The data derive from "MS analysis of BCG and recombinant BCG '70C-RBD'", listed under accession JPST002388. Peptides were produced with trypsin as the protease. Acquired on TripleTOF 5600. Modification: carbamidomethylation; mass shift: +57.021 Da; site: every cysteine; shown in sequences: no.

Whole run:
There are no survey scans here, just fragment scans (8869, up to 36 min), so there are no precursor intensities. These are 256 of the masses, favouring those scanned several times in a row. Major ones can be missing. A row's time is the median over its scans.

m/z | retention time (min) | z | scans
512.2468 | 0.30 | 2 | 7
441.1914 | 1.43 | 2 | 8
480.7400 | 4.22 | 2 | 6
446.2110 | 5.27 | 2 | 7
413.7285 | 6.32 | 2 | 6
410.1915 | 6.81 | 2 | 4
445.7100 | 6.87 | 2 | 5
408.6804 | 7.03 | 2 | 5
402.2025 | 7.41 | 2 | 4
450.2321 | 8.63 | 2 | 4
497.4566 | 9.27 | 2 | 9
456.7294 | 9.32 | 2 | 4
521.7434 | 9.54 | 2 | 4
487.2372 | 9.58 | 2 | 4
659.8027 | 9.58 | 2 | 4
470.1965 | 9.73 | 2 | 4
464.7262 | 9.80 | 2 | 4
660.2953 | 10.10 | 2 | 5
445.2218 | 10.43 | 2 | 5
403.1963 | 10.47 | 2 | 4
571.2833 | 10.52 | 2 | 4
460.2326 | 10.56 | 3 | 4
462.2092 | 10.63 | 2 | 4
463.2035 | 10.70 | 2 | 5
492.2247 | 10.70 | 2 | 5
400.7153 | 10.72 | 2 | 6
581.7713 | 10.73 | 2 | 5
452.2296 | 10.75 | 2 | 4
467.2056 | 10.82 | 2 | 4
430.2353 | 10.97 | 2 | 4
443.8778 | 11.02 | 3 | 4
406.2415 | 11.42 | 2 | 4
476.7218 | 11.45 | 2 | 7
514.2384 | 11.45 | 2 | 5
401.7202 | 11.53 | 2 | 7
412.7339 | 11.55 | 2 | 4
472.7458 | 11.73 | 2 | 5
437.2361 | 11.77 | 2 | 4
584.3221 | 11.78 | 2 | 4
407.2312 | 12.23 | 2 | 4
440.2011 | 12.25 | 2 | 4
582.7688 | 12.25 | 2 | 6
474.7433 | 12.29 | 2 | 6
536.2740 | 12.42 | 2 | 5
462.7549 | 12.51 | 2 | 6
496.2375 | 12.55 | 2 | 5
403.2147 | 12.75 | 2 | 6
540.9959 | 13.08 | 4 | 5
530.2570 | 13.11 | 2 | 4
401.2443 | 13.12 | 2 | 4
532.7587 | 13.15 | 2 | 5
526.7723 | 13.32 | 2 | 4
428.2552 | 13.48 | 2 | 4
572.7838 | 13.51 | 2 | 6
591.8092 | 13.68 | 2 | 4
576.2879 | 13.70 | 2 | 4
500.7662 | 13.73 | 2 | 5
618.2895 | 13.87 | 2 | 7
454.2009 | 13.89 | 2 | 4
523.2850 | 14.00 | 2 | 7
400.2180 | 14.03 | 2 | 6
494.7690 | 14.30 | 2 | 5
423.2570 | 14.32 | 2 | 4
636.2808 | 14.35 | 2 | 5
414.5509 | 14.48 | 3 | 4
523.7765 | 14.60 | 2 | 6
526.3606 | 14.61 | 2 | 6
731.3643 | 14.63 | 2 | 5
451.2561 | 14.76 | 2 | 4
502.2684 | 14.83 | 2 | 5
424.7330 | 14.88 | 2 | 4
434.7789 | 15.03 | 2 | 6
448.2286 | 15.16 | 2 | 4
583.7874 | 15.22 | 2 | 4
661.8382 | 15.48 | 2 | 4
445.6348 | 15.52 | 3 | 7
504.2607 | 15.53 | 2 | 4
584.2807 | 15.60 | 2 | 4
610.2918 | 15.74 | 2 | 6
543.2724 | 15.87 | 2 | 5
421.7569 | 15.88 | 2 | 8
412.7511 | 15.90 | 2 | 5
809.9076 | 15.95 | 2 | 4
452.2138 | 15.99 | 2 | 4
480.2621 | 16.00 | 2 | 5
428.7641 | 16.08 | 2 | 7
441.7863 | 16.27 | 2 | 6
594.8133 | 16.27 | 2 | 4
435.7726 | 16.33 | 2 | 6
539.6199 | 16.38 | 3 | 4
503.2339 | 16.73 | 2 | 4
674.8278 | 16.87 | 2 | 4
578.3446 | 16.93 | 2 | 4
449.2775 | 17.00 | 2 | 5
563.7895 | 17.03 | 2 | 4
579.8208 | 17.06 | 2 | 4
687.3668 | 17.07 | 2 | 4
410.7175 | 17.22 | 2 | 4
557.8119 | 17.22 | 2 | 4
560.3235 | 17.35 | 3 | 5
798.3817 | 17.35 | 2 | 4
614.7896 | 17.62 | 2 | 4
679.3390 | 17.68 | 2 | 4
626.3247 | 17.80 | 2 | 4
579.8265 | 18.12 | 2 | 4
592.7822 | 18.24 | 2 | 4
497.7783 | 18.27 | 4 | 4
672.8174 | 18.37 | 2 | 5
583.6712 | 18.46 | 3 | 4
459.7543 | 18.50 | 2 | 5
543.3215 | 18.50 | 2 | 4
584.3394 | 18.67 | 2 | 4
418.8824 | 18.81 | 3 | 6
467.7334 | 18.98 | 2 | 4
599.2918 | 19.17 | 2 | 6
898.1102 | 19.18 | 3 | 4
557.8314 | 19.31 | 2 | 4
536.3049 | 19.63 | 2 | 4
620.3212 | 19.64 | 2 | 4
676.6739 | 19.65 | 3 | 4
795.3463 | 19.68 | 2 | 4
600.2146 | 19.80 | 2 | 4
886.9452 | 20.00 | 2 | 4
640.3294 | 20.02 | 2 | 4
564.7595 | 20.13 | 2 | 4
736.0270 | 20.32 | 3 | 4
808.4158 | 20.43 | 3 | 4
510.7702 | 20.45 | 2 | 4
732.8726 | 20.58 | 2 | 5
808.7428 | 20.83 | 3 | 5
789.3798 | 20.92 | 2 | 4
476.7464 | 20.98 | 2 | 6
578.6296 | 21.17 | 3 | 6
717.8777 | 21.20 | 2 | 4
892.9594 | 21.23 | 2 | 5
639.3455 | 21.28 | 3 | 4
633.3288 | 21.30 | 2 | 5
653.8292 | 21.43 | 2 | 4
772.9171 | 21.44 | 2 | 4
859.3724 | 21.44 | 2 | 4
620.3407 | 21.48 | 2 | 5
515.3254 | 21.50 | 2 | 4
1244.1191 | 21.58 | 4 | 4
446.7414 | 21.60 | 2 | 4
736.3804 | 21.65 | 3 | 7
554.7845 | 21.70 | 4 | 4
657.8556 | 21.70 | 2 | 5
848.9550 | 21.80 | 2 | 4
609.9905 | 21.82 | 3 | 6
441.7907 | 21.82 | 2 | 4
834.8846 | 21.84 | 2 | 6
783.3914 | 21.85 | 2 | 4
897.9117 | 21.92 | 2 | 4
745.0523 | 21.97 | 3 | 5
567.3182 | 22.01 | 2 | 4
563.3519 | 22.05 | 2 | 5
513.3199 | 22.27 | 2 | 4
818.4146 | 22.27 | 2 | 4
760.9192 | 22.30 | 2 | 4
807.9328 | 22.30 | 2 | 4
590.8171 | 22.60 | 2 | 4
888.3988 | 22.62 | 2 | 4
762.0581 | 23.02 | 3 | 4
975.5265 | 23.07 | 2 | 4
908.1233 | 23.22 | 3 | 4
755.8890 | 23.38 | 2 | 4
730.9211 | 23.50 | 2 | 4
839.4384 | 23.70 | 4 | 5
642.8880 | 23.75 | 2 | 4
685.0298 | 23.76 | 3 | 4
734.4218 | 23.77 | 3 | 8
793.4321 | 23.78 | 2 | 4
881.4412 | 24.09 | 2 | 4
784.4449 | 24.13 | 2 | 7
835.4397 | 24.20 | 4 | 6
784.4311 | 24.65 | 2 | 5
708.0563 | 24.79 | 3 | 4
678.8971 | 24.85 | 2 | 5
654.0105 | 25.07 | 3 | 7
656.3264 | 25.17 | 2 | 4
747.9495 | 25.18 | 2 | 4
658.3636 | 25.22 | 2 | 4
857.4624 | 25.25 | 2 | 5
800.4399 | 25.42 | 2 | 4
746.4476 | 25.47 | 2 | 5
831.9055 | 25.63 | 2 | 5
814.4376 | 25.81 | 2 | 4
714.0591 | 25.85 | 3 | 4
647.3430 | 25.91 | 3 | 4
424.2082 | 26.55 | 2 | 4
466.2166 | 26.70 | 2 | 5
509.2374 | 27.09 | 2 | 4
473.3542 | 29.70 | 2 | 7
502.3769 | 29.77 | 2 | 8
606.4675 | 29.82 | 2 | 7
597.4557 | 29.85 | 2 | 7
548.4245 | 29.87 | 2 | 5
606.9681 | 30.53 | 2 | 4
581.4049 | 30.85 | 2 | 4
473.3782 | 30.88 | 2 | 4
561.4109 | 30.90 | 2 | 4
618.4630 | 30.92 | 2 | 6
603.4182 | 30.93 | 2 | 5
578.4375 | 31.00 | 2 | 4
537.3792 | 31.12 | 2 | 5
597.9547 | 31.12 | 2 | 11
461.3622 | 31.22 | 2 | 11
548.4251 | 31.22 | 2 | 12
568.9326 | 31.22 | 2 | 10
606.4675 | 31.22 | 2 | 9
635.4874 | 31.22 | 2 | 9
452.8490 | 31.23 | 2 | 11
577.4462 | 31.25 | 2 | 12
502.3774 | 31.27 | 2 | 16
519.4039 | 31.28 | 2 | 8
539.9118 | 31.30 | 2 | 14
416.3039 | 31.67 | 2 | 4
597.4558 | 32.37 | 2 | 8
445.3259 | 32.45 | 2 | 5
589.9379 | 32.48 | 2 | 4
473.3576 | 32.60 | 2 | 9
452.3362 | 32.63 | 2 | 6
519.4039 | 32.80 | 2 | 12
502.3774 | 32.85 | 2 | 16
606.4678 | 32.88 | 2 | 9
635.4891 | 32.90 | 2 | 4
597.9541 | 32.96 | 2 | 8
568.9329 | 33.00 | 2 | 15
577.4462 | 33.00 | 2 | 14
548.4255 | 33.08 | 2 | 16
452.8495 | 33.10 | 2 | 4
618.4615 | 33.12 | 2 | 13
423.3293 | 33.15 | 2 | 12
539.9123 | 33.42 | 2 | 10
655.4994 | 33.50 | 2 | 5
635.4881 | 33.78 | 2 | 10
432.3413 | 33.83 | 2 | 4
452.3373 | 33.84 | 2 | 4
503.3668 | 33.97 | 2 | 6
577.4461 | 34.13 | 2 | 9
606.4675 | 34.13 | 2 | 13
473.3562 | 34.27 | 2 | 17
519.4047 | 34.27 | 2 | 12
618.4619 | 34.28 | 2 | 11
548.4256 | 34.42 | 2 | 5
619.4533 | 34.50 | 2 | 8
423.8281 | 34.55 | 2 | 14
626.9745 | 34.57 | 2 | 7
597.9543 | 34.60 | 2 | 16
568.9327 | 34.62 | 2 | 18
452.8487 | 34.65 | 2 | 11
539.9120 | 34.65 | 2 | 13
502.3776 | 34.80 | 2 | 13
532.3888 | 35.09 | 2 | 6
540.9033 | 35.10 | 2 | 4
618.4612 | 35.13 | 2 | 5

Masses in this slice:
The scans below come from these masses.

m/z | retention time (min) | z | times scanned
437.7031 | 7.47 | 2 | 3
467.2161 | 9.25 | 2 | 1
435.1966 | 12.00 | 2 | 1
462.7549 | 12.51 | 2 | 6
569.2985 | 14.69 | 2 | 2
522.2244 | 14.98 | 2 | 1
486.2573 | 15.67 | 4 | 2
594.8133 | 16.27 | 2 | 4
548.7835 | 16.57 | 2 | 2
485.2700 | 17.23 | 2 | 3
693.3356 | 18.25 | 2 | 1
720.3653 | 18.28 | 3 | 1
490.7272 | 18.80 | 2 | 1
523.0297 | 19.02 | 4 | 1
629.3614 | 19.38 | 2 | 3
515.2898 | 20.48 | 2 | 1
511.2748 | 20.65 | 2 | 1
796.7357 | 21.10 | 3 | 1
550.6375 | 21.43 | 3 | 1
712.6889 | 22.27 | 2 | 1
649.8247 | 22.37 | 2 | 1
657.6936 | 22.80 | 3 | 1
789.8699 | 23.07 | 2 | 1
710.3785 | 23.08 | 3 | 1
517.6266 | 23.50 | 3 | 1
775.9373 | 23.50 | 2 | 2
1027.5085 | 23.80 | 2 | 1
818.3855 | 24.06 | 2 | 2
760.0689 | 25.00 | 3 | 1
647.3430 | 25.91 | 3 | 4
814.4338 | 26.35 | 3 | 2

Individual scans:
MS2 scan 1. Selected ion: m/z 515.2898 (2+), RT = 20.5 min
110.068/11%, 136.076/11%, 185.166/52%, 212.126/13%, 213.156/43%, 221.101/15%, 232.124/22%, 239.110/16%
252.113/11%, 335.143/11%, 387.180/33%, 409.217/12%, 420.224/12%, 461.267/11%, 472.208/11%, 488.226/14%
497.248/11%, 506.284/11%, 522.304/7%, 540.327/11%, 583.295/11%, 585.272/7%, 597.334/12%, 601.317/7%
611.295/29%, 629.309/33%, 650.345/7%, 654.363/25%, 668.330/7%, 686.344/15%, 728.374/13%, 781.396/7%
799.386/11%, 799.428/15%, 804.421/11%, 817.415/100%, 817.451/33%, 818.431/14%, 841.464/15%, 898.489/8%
Best match: LVYGGHTIGL
Confidence: 99%
Lower-ranked matches: n/a
Fragment matches: y8 = 817.42, a2 = 185.17, b2 = 213.16, y7 = 654.36, y8-H2O = 799.43, b8 = 841.46, b7 = 728.37, y8(2+) = 409.22, y6 = 597.33, immonium H = 110.07, immonium Y = 136.08, internal GGH = 252.11, precursor-H2O(2+) = 506.28, y5 = 540.33, b9 = 898.49, y5-H2O = 522.30

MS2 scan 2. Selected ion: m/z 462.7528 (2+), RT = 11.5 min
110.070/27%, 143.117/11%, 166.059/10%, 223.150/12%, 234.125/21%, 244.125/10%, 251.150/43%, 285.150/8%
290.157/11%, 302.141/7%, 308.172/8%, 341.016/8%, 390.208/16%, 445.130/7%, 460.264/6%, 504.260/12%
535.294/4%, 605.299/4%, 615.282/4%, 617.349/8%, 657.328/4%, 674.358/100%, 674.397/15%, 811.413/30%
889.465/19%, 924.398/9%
Best match: LHGLNASGR
Confidence: 99%
Lower-ranked matches: n/a
Fragment matches: y7 = 674.36, b2 = 251.15, y8 = 811.41, immonium H = 110.07, y4 = 390.21, y5 = 504.26, b3-H2O = 290.16, b3 = 308.17, y6 = 617.35, y3-NH3 = 302.14, b5 = 535.29, y7-NH3 = 657.33

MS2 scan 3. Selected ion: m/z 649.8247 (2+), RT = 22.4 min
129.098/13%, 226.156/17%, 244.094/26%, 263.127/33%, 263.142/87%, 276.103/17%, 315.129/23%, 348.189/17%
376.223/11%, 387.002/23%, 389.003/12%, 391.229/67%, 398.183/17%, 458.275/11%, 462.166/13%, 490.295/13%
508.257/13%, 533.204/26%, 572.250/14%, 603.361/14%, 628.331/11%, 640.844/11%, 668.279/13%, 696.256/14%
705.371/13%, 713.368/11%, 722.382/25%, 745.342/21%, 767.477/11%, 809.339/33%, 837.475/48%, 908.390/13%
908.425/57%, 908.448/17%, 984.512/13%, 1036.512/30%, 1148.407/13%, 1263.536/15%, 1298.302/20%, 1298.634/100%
Best match: DAGAM[+15.9949]AYLVKPF
Confidence: 99%
Lower-ranked matches: n/a
Fragment matches: y2 = 263.14, y3 = 391.23, b9 = 908.43, y7 = 837.48, b8 = 809.34, b10 = 1036.51, b3 = 244.09, b6 = 533.20, b4 = 315.13, internal KP = 226.16, internal AYL = 348.19, internal GAM[+15.9949] = 276.10, b7 = 696.26, b5 = 462.17, y4 = 490.30, y8 = 984.51, internal YLV = 376.22

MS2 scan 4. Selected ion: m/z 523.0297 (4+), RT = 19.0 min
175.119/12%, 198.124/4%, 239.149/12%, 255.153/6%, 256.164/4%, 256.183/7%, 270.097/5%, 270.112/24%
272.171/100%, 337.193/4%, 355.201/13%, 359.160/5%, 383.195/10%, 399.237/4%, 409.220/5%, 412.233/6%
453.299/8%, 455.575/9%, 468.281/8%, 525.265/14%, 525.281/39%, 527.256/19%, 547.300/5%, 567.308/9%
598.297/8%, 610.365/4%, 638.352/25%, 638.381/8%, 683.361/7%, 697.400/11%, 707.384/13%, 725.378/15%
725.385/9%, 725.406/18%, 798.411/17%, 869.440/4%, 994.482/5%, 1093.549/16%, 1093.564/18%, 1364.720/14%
Best match: VRPGDLSPGDLLAPAKDDPR
Confidence: 90%
Lower-ranked matches: n/a
Fragment matches: y2 = 272.17, b5 = 525.28, b6 = 638.35, y7 = 798.41, y13 = 1364.72, b7-H2O = 707.38, b2-NH3 = 239.15, y1 = 175.12, a7 = 697.40, b7 = 725.39, internal PGDLLA = 567.31, y13(3+) = 455.58, b10 = 994.48, a6 = 610.37, y8 = 869.44

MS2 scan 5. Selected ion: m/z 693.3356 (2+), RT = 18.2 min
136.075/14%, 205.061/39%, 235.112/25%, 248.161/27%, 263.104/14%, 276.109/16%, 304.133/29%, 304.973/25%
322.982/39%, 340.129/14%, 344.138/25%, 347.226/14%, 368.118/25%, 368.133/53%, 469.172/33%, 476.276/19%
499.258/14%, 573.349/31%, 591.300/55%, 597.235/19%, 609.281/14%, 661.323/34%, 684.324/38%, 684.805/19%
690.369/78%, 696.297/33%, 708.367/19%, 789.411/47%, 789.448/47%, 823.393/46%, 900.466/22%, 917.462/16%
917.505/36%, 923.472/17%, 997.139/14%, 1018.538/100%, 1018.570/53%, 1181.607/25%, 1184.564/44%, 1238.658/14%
Best match: M[+15.9949]GYTQVVDEVTK
Confidence: 99%
Lower-ranked matches: n/a
Fragment matches: y9 = 1018.54, y6 = 690.37, y5 = 591.30, b3 = 368.13, y7 = 789.45, b2 = 205.06, precursor-H2O(2+) = 684.32, y8 = 917.51, b6 = 696.30, b4 = 469.17, y2 = 248.16, y10 = 1181.61, y8-NH3 = 900.47, y4 = 476.28, b5 = 597.24, a3 = 340.13, y3 = 347.23, immonium Y = 136.08

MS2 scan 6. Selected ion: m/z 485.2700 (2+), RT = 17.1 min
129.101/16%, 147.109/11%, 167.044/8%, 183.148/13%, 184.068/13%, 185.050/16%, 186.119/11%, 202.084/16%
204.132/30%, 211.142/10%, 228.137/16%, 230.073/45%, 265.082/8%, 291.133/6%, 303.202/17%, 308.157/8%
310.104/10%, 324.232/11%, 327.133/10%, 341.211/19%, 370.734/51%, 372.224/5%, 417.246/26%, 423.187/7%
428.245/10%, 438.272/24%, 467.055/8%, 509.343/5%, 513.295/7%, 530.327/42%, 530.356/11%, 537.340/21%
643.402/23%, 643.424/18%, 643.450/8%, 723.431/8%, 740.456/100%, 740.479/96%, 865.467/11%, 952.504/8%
Best match: NDPLLNVGK
Confidence: 99%
Lower-ranked matches: n/a
Fragment matches: y7 = 740.46, y7(2+) = 370.73, b2 = 230.07, y5 = 530.33, y2 = 204.13, y4 = 417.25, internal PLLNV = 537.34, y6 = 643.42, y3 = 303.20, y1-H2O = 129.10, a2 = 202.08, internal PL-CO = 183.15, y1 = 147.11, internal PL = 211.14, y8(2+) = 428.25, b3-NH3 = 310.10, b3 = 327.13, y7-NH3 = 723.43, y5-NH3 = 513.30, b4-NH3 = 423.19

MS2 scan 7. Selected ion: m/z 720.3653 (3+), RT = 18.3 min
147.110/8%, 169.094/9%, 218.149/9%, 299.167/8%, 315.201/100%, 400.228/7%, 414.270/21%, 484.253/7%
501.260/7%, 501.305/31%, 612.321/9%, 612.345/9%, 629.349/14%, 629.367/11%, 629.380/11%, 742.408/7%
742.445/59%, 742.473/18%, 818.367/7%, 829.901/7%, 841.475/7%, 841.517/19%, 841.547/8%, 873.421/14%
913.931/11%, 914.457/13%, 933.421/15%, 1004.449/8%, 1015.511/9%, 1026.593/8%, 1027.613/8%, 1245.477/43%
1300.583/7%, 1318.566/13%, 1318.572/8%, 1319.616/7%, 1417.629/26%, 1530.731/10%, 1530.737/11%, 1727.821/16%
Best match: LGQTTSTEDAEGQVLQSVPAK
Confidence: 99%
Lower-ranked matches: n/a
Fragment matches: y3 = 315.20, y7 = 742.45, y5 = 501.31, b14 = 1417.63, y4 = 414.27, y8 = 841.52, b17-H2O = 1727.82, b9 = 933.42, y6 = 629.37, b15 = 1530.73, y2 = 218.15, y6-NH3 = 612.35, b10 = 1004.45, y10 = 1026.59, y1 = 147.11, b3 = 299.17, b13 = 1318.57, b5 = 501.26, y16(2+) = 829.90, b13-H2O = 1300.58

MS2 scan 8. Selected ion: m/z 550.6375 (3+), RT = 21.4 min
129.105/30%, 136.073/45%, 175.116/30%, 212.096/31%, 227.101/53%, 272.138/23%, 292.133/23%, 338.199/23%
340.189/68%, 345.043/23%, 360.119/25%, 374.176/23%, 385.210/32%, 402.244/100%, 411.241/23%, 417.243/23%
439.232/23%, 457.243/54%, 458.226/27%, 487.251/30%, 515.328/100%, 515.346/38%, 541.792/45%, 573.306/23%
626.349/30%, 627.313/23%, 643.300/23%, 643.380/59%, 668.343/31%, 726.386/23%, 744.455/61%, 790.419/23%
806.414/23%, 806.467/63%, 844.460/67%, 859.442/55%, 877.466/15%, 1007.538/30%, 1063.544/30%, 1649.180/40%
Best match: AKFPELSAYQIINR
Confidence: 90%
Lower-ranked matches: n/a
Fragment matches: y3 = 402.24, y4 = 515.33, internal PEL = 340.19, b8 = 844.46, y6 = 806.47, y5 = 643.38, immonium Y = 136.07, b9 = 1007.54, y1 = 175.12, y2-NH3 = 272.14, b5 = 573.31

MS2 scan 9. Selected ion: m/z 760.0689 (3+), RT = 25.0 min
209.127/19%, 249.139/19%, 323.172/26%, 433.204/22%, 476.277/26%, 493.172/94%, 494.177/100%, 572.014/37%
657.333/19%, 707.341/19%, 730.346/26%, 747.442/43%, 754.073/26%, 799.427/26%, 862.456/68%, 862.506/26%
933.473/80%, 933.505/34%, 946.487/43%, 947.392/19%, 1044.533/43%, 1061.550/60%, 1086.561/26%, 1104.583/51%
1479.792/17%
Best match: LPPQYTVFGTIQADGLTTLDK
Confidence: 90%
Lower-ranked matches: n/a
Fragment matches: y9 = 933.47, y8 = 862.46, y10 = 1061.55, b10 = 1104.58, b8 = 946.49, y10-NH3 = 1044.53, internal PPQ = 323.17, y4 = 476.28, precursor-H2O(3+) = 754.07, b7 = 799.43, b10-H2O = 1086.56, y14 = 1479.79

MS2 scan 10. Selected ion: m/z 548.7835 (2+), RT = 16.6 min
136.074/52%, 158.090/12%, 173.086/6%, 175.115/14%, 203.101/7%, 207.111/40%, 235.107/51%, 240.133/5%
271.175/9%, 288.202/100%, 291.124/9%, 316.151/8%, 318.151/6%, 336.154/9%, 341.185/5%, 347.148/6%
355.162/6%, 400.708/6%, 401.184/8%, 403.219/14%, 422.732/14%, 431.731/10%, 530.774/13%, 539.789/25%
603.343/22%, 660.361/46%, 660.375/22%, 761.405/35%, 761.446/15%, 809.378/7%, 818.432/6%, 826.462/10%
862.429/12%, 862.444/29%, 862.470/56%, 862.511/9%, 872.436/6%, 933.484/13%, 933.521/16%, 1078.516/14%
Best match: YATTGSLDIR
Confidence: 99%
Lower-ranked matches: n/a
Fragment matches: y2 = 288.20, y8 = 862.47, immonium Y = 136.07, b2 = 235.11, y6 = 660.36, a2 = 207.11, y7 = 761.41, precursor-H2O(2+) = 539.79, y5 = 603.34, y8-H2O(2+) = 422.73, y1 = 175.12, y9 = 933.48, y1-NH3 = 158.09, y8(2+) = 431.73, y2-NH3 = 271.18, b3 = 336.15, internal SLD = 316.15, b8 = 809.38, internal TT = 203.10

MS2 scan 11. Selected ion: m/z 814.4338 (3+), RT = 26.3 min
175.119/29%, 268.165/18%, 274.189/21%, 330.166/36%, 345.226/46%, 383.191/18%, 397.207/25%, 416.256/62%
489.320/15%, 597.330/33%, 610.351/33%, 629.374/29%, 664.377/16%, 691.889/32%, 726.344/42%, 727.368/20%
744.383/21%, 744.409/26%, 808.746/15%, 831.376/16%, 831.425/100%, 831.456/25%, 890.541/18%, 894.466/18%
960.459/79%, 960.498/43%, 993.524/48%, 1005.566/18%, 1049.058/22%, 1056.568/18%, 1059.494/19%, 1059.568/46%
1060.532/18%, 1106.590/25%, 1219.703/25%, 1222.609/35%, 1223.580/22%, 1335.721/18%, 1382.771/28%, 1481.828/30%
Best match: TLDPAVEPAVLLYVESDNVAAVR
Confidence: 99%
Lower-ranked matches: n/a
Fragment matches: y8 = 831.43, y9 = 960.46, y4 = 416.26, b10 = 993.52, y3 = 345.23, b3 = 330.17, y11 = 1222.61, b6 = 597.33, b14 = 1481.83, y6 = 629.37, y1 = 175.12, b13 = 1382.77, y7 = 744.41, internal LDPA = 397.21, b11 = 1106.59, b12 = 1219.70, y2 = 274.19, y7-NH3 = 727.37, y20(2+) = 1056.57, internal PAV = 268.17, internal DPAV = 383.19, b9 = 894.47, precursor-NH3(3+) = 808.75

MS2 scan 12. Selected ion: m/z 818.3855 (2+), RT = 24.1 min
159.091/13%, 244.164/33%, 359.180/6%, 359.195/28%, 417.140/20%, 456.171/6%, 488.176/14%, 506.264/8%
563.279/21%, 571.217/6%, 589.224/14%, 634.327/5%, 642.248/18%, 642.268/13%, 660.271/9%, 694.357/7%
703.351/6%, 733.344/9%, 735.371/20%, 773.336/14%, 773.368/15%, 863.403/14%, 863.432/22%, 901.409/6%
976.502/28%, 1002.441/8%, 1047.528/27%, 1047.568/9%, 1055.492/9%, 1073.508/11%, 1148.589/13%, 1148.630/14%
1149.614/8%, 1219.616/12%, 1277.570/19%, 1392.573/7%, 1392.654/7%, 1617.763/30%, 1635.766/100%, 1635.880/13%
Best match: DDWATALQTAGFDPK
Confidence: 99%
Lower-ranked matches: n/a
Fragment matches: precursor = 1635.77, y2 = 244.16, y3 = 359.20, y9 = 976.50, y10 = 1047.53, y8 = 863.43, y5 = 563.28, y7 = 735.37, b3 = 417.14, b12 = 1277.57, b6-H2O = 642.25, b7 = 773.34, b5 = 589.22, b4 = 488.18, immonium W = 159.09, y11 = 1148.59, y12 = 1219.62, b10 = 1073.51, b10-H2O = 1055.49, b6 = 660.27, b9 = 1002.44, y4 = 506.26, y13-H2O(2+) = 694.36, b5-H2O = 571.22, y13(2+) = 703.35, b8 = 901.41, y7-H2O(2+) = 359.18, y6 = 634.33

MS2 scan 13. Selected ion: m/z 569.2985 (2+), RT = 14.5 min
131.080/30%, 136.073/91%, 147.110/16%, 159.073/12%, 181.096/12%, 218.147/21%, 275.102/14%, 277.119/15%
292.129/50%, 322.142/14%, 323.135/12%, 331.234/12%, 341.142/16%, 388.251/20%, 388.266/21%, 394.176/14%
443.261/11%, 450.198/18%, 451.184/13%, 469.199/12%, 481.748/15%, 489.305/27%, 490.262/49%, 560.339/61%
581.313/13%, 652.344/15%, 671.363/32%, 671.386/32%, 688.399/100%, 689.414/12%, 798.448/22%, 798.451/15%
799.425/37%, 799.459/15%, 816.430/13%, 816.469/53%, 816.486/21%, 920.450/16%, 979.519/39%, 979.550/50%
Best match: SAYQQATGLAK
Confidence: 99%
Lower-ranked matches: n/a
Fragment matches: y7 = 688.40, immonium Y = 136.07, y6 = 560.34, y8 = 816.47, internal YQ = 292.13, y9(2+) = 490.26, y9 = 979.52, y8-NH3 = 799.43, y7-NH3 = 671.36, a2 = 131.08, y5 = 489.31, y8-H2O = 798.45, y2 = 218.15, y4 = 388.25, b4 = 450.20, b9 = 920.45, y9-NH3(2+) = 481.75, b3 = 322.14, b2 = 159.07, y3 = 331.23

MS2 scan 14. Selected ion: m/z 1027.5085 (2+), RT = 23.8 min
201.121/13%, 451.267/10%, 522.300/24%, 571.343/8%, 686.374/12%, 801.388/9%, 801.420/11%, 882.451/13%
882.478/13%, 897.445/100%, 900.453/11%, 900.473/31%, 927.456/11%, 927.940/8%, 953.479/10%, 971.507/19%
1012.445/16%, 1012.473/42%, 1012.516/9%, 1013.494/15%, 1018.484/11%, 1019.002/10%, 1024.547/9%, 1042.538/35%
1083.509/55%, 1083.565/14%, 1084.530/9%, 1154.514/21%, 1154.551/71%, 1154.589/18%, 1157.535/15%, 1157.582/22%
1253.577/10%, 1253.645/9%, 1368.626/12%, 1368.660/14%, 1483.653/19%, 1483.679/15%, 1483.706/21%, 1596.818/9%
Best match: TVIGSLDDVAADPYDAYLR
Confidence: 99%
Lower-ranked matches: n/a
Fragment matches: y7 = 897.45, y10 = 1154.55, y9 = 1083.51, y8 = 1012.47, b11 = 1042.54, b9 = 900.47, y4 = 522.30, b12 = 1157.58, b10 = 971.51, y13 = 1483.68, b2 = 201.12, b9-H2O = 882.45, b7 = 686.37, y12 = 1368.63, y17(2+) = 927.46, precursor-H2O(2+) = 1018.48, b10-H2O = 953.48, precursor-NH3(2+) = 1019.00, y3 = 451.27, b8 = 801.39, b11-H2O = 1024.55, b6 = 571.34

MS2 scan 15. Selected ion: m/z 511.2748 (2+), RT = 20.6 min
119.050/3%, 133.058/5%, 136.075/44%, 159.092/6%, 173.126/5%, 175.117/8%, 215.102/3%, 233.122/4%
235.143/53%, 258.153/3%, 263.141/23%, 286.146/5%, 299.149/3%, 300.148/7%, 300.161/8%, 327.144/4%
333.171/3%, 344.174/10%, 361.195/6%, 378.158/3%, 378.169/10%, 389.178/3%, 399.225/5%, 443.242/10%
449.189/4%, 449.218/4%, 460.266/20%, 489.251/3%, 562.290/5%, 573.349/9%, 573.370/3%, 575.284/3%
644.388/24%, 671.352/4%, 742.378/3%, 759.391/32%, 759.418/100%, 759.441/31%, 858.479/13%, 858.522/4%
Best match: YVDAIVWR
Confidence: 99%
Lower-ranked matches: n/a
Fragment matches: y6 = 759.42, a2 = 235.14, immonium Y = 136.08, y5 = 644.39, b2 = 263.14, y3 = 460.27, y7 = 858.48, y3-NH3 = 443.24, y2-NH3 = 344.17, b3 = 378.17, y4 = 573.35, y1 = 175.12, immonium W = 159.09, y2 = 361.20, internal VDAI = 399.23, b5 = 562.29, y6-NH3 = 742.38, internal VD = 215.10

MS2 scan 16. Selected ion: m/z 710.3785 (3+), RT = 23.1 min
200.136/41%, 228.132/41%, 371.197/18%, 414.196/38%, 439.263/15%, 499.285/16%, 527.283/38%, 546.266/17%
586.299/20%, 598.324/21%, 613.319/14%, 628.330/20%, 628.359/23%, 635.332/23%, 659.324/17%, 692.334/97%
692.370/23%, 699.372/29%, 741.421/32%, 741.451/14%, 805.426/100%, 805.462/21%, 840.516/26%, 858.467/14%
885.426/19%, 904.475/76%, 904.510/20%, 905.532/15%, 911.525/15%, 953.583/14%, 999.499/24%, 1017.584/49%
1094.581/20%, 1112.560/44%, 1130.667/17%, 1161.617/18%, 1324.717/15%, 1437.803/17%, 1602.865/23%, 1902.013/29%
Best match: NIDALATDGQLIVIGM[+15.9949]QGGVK
Confidence: 99%
Lower-ranked matches: n/a
Fragment matches: y8 = 805.43, y7 = 692.33, y9 = 904.48, y10 = 1017.58, b11 = 1112.56, b2 = 228.13, a2 = 200.14, b4 = 414.20, b5 = 527.28, b7 = 699.37, y19 = 1902.01, y16 = 1602.87, b6 = 598.32, internal DALA = 371.20, y11 = 1130.67, b14 = 1437.80, b13 = 1324.72, y17(2+) = 858.47, y10-CH4SO = 953.58

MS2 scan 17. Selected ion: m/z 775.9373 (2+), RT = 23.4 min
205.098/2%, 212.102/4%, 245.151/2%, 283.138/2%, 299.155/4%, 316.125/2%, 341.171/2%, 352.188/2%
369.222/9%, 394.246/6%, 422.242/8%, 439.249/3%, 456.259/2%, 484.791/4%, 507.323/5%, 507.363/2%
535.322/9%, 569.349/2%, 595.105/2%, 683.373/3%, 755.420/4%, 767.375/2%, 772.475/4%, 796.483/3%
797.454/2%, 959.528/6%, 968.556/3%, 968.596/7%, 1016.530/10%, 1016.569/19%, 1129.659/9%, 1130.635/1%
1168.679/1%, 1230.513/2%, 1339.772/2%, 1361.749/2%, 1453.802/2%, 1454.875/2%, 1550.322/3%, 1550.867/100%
Best match: PGGPIIGYLNLSPPR
Confidence: 99%
Lower-ranked matches: n/a
Fragment matches: precursor = 1550.87, y9 = 1016.57, y10 = 1129.66, b6 = 535.32, y3 = 369.22, b5 = 422.24, a5 = 394.25, y8 = 959.53, b3 = 212.10, b8 = 755.42, y6 = 683.37, y7 = 796.48, y5 = 569.35, y12 = 1339.77, y14 = 1453.80, y4 = 456.26

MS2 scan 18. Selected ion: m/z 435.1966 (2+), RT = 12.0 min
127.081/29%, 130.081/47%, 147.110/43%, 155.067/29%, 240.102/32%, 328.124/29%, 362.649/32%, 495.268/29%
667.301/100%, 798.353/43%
Best match: AMSASM[+15.9949]QK
Confidence: 65%
Lower-ranked matches: n/a
Fragment matches: y6 = 667.30, y1 = 147.11, y7 = 798.35

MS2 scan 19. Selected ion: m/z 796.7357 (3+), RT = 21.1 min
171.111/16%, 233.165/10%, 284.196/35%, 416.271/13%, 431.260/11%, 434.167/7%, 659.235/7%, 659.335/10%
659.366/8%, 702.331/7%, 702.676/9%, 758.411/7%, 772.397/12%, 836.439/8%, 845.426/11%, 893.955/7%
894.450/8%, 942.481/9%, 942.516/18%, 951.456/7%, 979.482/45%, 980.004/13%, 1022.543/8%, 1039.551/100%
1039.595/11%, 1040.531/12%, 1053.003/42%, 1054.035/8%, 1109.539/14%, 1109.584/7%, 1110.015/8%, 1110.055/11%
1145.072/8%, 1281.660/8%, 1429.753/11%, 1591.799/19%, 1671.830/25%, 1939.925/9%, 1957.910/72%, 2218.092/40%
Best match: VALFGNDGANFDKPPSVQDVAAR
Confidence: 99%
Lower-ranked matches: n/a
Fragment matches: y10 = 1039.55, y19 = 1957.91, y19(2+) = 979.48, y20(2+) = 1053.00, y21 = 2218.09, b3 = 284.20, y16 = 1671.83, y9 = 942.52, b2 = 171.11, y21(2+) = 1109.54, y14(2+) = 772.40, y13 = 1429.75, b9 = 845.43, b4 = 431.26, y6 = 659.34, y19-H2O = 1939.93, y16(2+) = 836.44, y17(2+)+i = 894.45, y10-NH3 = 1022.54, y22(2+) = 1145.07, y7 = 758.41, internal FGND = 434.17, y17(2+) = 893.96

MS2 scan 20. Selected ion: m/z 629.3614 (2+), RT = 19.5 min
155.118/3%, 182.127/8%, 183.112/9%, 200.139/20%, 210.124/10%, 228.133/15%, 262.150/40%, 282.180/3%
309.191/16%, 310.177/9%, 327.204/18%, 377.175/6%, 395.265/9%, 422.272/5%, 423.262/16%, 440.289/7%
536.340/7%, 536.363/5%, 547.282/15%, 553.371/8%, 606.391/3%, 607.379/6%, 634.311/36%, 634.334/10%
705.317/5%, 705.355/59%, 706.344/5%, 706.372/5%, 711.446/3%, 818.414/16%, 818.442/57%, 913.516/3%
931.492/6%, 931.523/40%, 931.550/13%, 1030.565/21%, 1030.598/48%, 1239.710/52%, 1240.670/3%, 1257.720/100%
Best match: QVVILASGLDSR
Confidence: 99%
Lower-ranked matches: n/a
Fragment matches: precursor = 1257.72, y7 = 705.36, y8 = 818.44, y10 = 1030.60, y9 = 931.52, y2 = 262.15, y6 = 634.31, a2 = 200.14, b3 = 327.20, b4-NH3 = 423.26, b3-H2O = 309.19, b2 = 228.13, y5 = 547.28, b2-H2O = 210.12, b3-NH3 = 310.18, b5 = 553.37, b4 = 440.29, b5-NH3 = 536.34, b6-NH3 = 607.38, y3 = 377.18, b4-H2O = 422.27, b6-H2O = 606.39, y9-H2O = 913.52, b7 = 711.45

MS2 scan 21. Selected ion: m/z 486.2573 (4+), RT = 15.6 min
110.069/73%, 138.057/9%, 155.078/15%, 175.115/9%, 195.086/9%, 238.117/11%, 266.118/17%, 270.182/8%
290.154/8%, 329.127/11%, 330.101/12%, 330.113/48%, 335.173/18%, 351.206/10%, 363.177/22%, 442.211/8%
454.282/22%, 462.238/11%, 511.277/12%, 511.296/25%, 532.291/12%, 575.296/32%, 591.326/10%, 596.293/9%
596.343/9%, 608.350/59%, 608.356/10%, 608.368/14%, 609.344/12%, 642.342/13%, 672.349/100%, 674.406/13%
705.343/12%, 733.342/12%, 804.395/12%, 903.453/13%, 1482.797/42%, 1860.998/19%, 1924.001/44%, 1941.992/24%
Best match: QAM[+15.9949]LPGHAVVLHPGPM[+15.9949]VR
Confidence: 90%
Lower-ranked matches: n/a
Fragment matches: y6 = 672.35, y6-CH4SO = 608.35, b3-NH3 = 330.11, y14 = 1482.80, y5 = 575.30, y5-CH4SO = 511.30, internal PGHA = 363.18, b9-H2O = 903.45, b7-H2O = 733.34, b3-H2O = 329.13, internal GH = 195.09, internal AVV = 270.18, b4-H2O = 442.21

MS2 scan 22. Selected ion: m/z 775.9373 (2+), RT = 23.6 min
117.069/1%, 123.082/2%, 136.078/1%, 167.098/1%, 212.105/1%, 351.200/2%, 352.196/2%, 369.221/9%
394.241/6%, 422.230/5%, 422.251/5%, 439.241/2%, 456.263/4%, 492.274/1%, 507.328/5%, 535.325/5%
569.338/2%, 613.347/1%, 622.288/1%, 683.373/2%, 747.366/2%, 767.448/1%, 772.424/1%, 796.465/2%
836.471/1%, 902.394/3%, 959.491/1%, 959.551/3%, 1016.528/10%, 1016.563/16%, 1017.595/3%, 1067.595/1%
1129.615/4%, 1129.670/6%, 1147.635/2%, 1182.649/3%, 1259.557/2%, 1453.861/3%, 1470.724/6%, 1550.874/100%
The same precursor as scan 17 and at about the same time. Shared peaks include that scan's b3, b6, y3, y4, y5, y6, y7 and y9.
Best match: PGGPIIGYLNLSPPR
Confidence: 99%
Lower-ranked matches: n/a
Fragment matches: precursor = 1550.87, y9 = 1016.56, y3 = 369.22, b6 = 535.33, a6 = 507.33, y10 = 1129.62, y4 = 456.26, b12 = 1182.65, y3-NH3 = 352.20, y6 = 683.37, y5 = 569.34, y7 = 796.47, y11-NH3(2+) = 613.35, immonium Y = 136.08, b3 = 212.11

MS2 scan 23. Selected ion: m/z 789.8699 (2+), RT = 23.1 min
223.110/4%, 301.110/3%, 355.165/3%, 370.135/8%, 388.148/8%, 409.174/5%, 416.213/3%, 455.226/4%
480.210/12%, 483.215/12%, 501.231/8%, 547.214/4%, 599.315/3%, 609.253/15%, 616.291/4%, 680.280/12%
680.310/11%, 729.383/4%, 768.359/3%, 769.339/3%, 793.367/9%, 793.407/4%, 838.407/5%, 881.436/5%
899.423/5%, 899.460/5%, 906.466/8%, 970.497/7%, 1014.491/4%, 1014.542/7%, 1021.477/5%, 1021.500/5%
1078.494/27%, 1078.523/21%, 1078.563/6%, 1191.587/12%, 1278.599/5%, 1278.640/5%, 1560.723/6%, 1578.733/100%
Best match: GDQSIGDLIAEAM[+15.9949]DK
Confidence: 99%
Lower-ranked matches: n/a
Fragment matches: precursor = 1578.73, y10 = 1078.49, y5 = 609.25, y6 = 680.28, b5-H2O = 483.22, y11 = 1191.59, y4 = 480.21, y7 = 793.37, b4-H2O = 370.14, b4 = 388.15, y8 = 906.47, b5 = 501.23, b10 = 970.50, y3 = 409.17, b9 = 899.46, y12 = 1278.64, y9 = 1021.48, b9-H2O = 881.44, y6-CH4SO = 616.29, y4-CH4SO = 416.21, b3 = 301.11, b8-NH3 = 769.34, b8-H2O = 768.36

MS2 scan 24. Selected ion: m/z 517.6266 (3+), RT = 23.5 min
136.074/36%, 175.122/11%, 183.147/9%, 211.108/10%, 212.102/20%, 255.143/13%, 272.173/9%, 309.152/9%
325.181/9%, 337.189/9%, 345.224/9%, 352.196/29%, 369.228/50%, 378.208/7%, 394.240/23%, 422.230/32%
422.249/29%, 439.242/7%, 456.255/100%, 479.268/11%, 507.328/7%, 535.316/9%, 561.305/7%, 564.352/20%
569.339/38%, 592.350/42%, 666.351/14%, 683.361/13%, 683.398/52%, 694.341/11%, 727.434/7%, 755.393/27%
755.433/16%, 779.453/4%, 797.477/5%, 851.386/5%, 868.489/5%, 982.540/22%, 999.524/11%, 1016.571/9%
Same neutral mass as scan 17, at another charge and at about the same time. Recurring here: scan 17's b3, b6, y3, y4, y5 and y9.
Best match: PGGPIIGYLNLSPPR
Confidence: 99%
Lower-ranked matches: n/a
Fragment matches: y4 = 456.26, y3 = 369.23, b7 = 592.35, y5 = 569.34, immonium Y = 136.07, y3-NH3 = 352.20, b10 = 982.54, b3 = 212.10, a7 = 564.35, y6-NH3 = 666.35, y2-NH3 = 255.14, y9-NH3 = 999.52, y2 = 272.17, y9 = 1016.57, b4 = 309.15, b6 = 535.32, a6 = 507.33, b9 = 868.49, y7-NH3 = 779.45

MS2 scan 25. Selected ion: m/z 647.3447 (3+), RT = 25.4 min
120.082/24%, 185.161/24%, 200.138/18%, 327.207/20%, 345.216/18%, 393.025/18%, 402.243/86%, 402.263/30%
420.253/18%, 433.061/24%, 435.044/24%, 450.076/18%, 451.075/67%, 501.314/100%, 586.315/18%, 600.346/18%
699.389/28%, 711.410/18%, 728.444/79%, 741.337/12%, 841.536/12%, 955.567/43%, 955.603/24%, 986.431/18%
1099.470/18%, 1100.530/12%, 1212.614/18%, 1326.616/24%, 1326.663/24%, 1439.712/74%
Best match: VLGGPSDDPFGGLNLVGGLR
Confidence: 90%
Lower-ranked matches: n/a
Fragment matches: y5 = 501.31, y4 = 402.24, y7 = 728.44, b15 = 1439.71, y10 = 955.57, immonium F = 120.08, b14 = 1326.62, b4 = 327.21, y12(2+) = 600.35, y7-NH3 = 711.41, b8 = 741.34, y8 = 841.54

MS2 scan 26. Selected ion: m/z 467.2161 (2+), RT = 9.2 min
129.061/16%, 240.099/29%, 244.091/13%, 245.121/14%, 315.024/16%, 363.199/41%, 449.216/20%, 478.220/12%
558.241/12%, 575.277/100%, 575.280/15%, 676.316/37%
Best match: EQTPDTSR
Confidence: 99%
Lower-ranked matches: n/a
Fragment matches: y5 = 575.28, y3 = 363.20, y6 = 676.32, b2-H2O = 240.10, y2-NH3 = 245.12, y4 = 478.22, y5-NH3 = 558.24

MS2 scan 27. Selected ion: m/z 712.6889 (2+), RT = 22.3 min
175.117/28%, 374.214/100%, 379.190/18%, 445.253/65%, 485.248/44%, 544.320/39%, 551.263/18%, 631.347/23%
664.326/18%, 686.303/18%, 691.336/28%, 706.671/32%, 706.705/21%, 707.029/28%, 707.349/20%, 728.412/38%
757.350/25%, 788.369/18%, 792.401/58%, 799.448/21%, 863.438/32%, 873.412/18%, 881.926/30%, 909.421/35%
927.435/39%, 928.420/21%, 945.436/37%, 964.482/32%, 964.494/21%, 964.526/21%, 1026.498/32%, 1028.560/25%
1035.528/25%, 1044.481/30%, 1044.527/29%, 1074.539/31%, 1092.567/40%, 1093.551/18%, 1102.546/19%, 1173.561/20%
Best match: no peptide assigned
Part of the spectrum fits: DRWDLATSVGATATM[+15.9949]VAAQR (3+, m/z 712.69): y3 = 374.21, y4 = 445.25, y5 = 544.32, y7 = 792.40, y8 = 863.44, b8 = 945.44, y9 = 964.48, y10 = 1035.53

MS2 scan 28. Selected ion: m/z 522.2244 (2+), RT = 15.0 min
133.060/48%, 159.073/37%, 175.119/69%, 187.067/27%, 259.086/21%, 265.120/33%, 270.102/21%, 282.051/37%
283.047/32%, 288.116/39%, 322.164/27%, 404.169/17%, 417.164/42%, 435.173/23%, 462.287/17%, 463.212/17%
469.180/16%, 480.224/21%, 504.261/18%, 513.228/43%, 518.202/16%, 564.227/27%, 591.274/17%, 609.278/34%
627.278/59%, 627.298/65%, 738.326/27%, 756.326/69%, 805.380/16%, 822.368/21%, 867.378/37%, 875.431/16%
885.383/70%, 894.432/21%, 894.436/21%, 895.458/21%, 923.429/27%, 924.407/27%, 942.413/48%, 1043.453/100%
Best match: TGEEFSW[+31.9898]R
Confidence: 90%
Lower-ranked matches: n/a
Fragment matches: precursor = 1043.45, y6 = 885.38, y1 = 175.12, y5 = 756.33, y4 = 627.30, y7 = 942.41, precursor-H2O(2+) = 513.23, b4 = 417.16, b3 = 288.12, y6-H2O = 867.38, y4-H2O = 609.28, y7-H2O = 924.41, b5 = 564.23, y5-H2O = 738.33, y3 = 480.22

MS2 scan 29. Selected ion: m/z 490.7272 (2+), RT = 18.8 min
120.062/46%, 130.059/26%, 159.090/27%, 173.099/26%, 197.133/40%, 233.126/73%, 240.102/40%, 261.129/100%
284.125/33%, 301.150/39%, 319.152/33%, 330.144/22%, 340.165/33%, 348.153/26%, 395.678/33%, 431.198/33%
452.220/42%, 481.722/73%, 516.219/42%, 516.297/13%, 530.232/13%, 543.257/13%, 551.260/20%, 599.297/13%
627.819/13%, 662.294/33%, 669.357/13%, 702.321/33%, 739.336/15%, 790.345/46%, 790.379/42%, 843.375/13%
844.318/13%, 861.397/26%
Best match: M[+15.9949]LSWQQAT
Confidence: 99%
Lower-ranked matches: n/a
Fragment matches: b2 = 261.13, precursor-H2O(2+) = 481.72, b6 = 790.35, b4-H2O = 516.22, y3-H2O = 301.15, b5 = 662.29, y6-H2O = 702.32, immonium W = 159.09, b3 = 348.15, b7 = 861.40, b3-H2O = 330.14, b7-H2O = 843.38, internal SWQQ = 530.23

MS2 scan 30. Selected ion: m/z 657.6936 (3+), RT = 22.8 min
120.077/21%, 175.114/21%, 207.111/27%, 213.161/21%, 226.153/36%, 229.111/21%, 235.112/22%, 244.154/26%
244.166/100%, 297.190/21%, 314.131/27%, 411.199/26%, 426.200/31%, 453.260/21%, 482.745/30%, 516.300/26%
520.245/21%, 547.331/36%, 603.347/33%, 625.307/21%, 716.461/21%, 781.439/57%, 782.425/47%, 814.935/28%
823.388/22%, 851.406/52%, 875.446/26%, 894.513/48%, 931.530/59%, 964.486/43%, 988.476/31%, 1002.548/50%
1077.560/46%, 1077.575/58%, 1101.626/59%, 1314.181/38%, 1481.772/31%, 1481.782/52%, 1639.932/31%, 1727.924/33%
Best match: TTEHRPEILLSFGFVPK
Confidence: 99%
Lower-ranked matches: n/a
Fragment matches: y2 = 244.17, b9 = 1077.58, y7 = 781.44, b7 = 851.41, y8 = 894.51, b8 = 964.49, y5 = 547.33, b15 = 1727.92, b7(2+) = 426.20, b13 = 1481.77, y14 = 1639.93, b8(2+) = 482.75, b14(2+) = 814.94, b3-H2O = 314.13, b5 = 625.31

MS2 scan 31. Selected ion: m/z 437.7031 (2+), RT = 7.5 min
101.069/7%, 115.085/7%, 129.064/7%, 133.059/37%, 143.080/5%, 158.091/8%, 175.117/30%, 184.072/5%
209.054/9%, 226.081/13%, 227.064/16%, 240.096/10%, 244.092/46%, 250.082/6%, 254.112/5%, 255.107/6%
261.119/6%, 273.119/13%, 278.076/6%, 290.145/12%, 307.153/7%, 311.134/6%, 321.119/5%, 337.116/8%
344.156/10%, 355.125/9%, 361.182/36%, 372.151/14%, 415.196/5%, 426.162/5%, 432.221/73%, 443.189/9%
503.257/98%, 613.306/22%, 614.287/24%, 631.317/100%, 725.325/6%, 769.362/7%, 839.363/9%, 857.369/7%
Best match: DQQAAADR
Confidence: 99%
Lower-ranked matches: n/a
Fragment matches: y6 = 631.32, y5 = 503.26, y4 = 432.22, b2 = 244.09, y3 = 361.18, y1 = 175.12, y6-NH3 = 614.29, y6-H2O = 613.31, b2-NH3 = 227.06, b3 = 372.15, y2-NH3 = 273.12, b2-H2O = 226.08, y2 = 290.15, a3 = 344.16, b3-NH3 = 355.13, b4 = 443.19, y1-NH3 = 158.09, immonium Q = 101.07, y6-H2O(2+) = 307.15, internal AA = 143.08, y4-NH3 = 415.20, b4-NH3 = 426.16

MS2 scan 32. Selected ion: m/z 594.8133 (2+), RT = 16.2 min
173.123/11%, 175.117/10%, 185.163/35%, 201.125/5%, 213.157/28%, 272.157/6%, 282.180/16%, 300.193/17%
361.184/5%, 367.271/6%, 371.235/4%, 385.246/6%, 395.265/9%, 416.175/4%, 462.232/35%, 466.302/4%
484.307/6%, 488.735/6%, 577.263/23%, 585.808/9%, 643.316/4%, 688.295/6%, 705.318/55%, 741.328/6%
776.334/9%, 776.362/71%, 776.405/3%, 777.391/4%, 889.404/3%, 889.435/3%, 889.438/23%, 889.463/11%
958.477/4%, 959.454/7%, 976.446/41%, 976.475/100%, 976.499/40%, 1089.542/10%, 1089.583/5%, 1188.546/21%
Best match: VLSLAQDTADR
Confidence: 99%
Lower-ranked matches: n/a
Fragment matches: y9 = 976.48, y7 = 776.36, y6 = 705.32, a2 = 185.16, y4 = 462.23, b2 = 213.16, y8 = 889.44, y5 = 577.26, b3 = 300.19, b3-H2O = 282.18, y1 = 175.12, y10 = 1089.54, b4-H2O = 395.27, precursor-H2O(2+) = 585.81, y9-NH3 = 959.45, internal LSLA = 385.25, y6-NH3 = 688.30, y9(2+) = 488.74, b5 = 484.31, internal LS = 201.13, y3 = 361.18, b5-H2O = 466.30, y9-H2O = 958.48

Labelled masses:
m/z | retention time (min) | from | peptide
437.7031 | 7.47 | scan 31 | DQQAAADR
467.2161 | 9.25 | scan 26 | EQTPDTSR
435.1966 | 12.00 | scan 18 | AMSASM[+15.9949]QK (uncertain)
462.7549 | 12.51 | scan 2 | LHGLNASGR
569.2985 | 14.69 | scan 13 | SAYQQATGLAK
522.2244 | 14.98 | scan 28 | TGEEFSW[+31.9898]R
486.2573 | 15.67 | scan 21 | QAM[+15.9949]LPGHAVVLHPGPM[+15.9949]VR
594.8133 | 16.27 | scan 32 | VLSLAQDTADR
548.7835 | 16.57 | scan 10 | YATTGSLDIR
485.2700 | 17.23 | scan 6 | NDPLLNVGK
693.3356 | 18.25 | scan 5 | M[+15.9949]GYTQVVDEVTK
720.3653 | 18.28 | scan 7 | LGQTTSTEDAEGQVLQSVPAK
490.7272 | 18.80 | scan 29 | M[+15.9949]LSWQQAT
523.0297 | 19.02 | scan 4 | VRPGDLSPGDLLAPAKDDPR
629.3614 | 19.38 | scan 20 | QVVILASGLDSR
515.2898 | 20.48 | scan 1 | LVYGGHTIGL
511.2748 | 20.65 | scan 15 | YVDAIVWR
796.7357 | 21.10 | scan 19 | VALFGNDGANFDKPPSVQDVAAR
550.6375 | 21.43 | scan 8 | AKFPELSAYQIINR
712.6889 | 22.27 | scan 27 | unassigned
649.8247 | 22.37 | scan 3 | DAGAM[+15.9949]AYLVKPF
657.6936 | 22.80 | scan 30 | TTEHRPEILLSFGFVPK
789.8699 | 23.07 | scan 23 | GDQSIGDLIAEAM[+15.9949]DK
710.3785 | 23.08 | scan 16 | NIDALATDGQLIVIGM[+15.9949]QGGVK
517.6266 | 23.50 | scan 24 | PGGPIIGYLNLSPPR
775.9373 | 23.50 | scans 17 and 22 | PGGPIIGYLNLSPPR
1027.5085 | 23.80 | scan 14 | TVIGSLDDVAADPYDAYLR
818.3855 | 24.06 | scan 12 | DDWATALQTAGFDPK
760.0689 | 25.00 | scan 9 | LPPQYTVFGTIQADGLTTLDK
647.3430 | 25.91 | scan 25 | VLGGPSDDPFGGLNLVGGLR
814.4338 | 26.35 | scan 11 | TLDPAVEPAVLLYVESDNVAAVR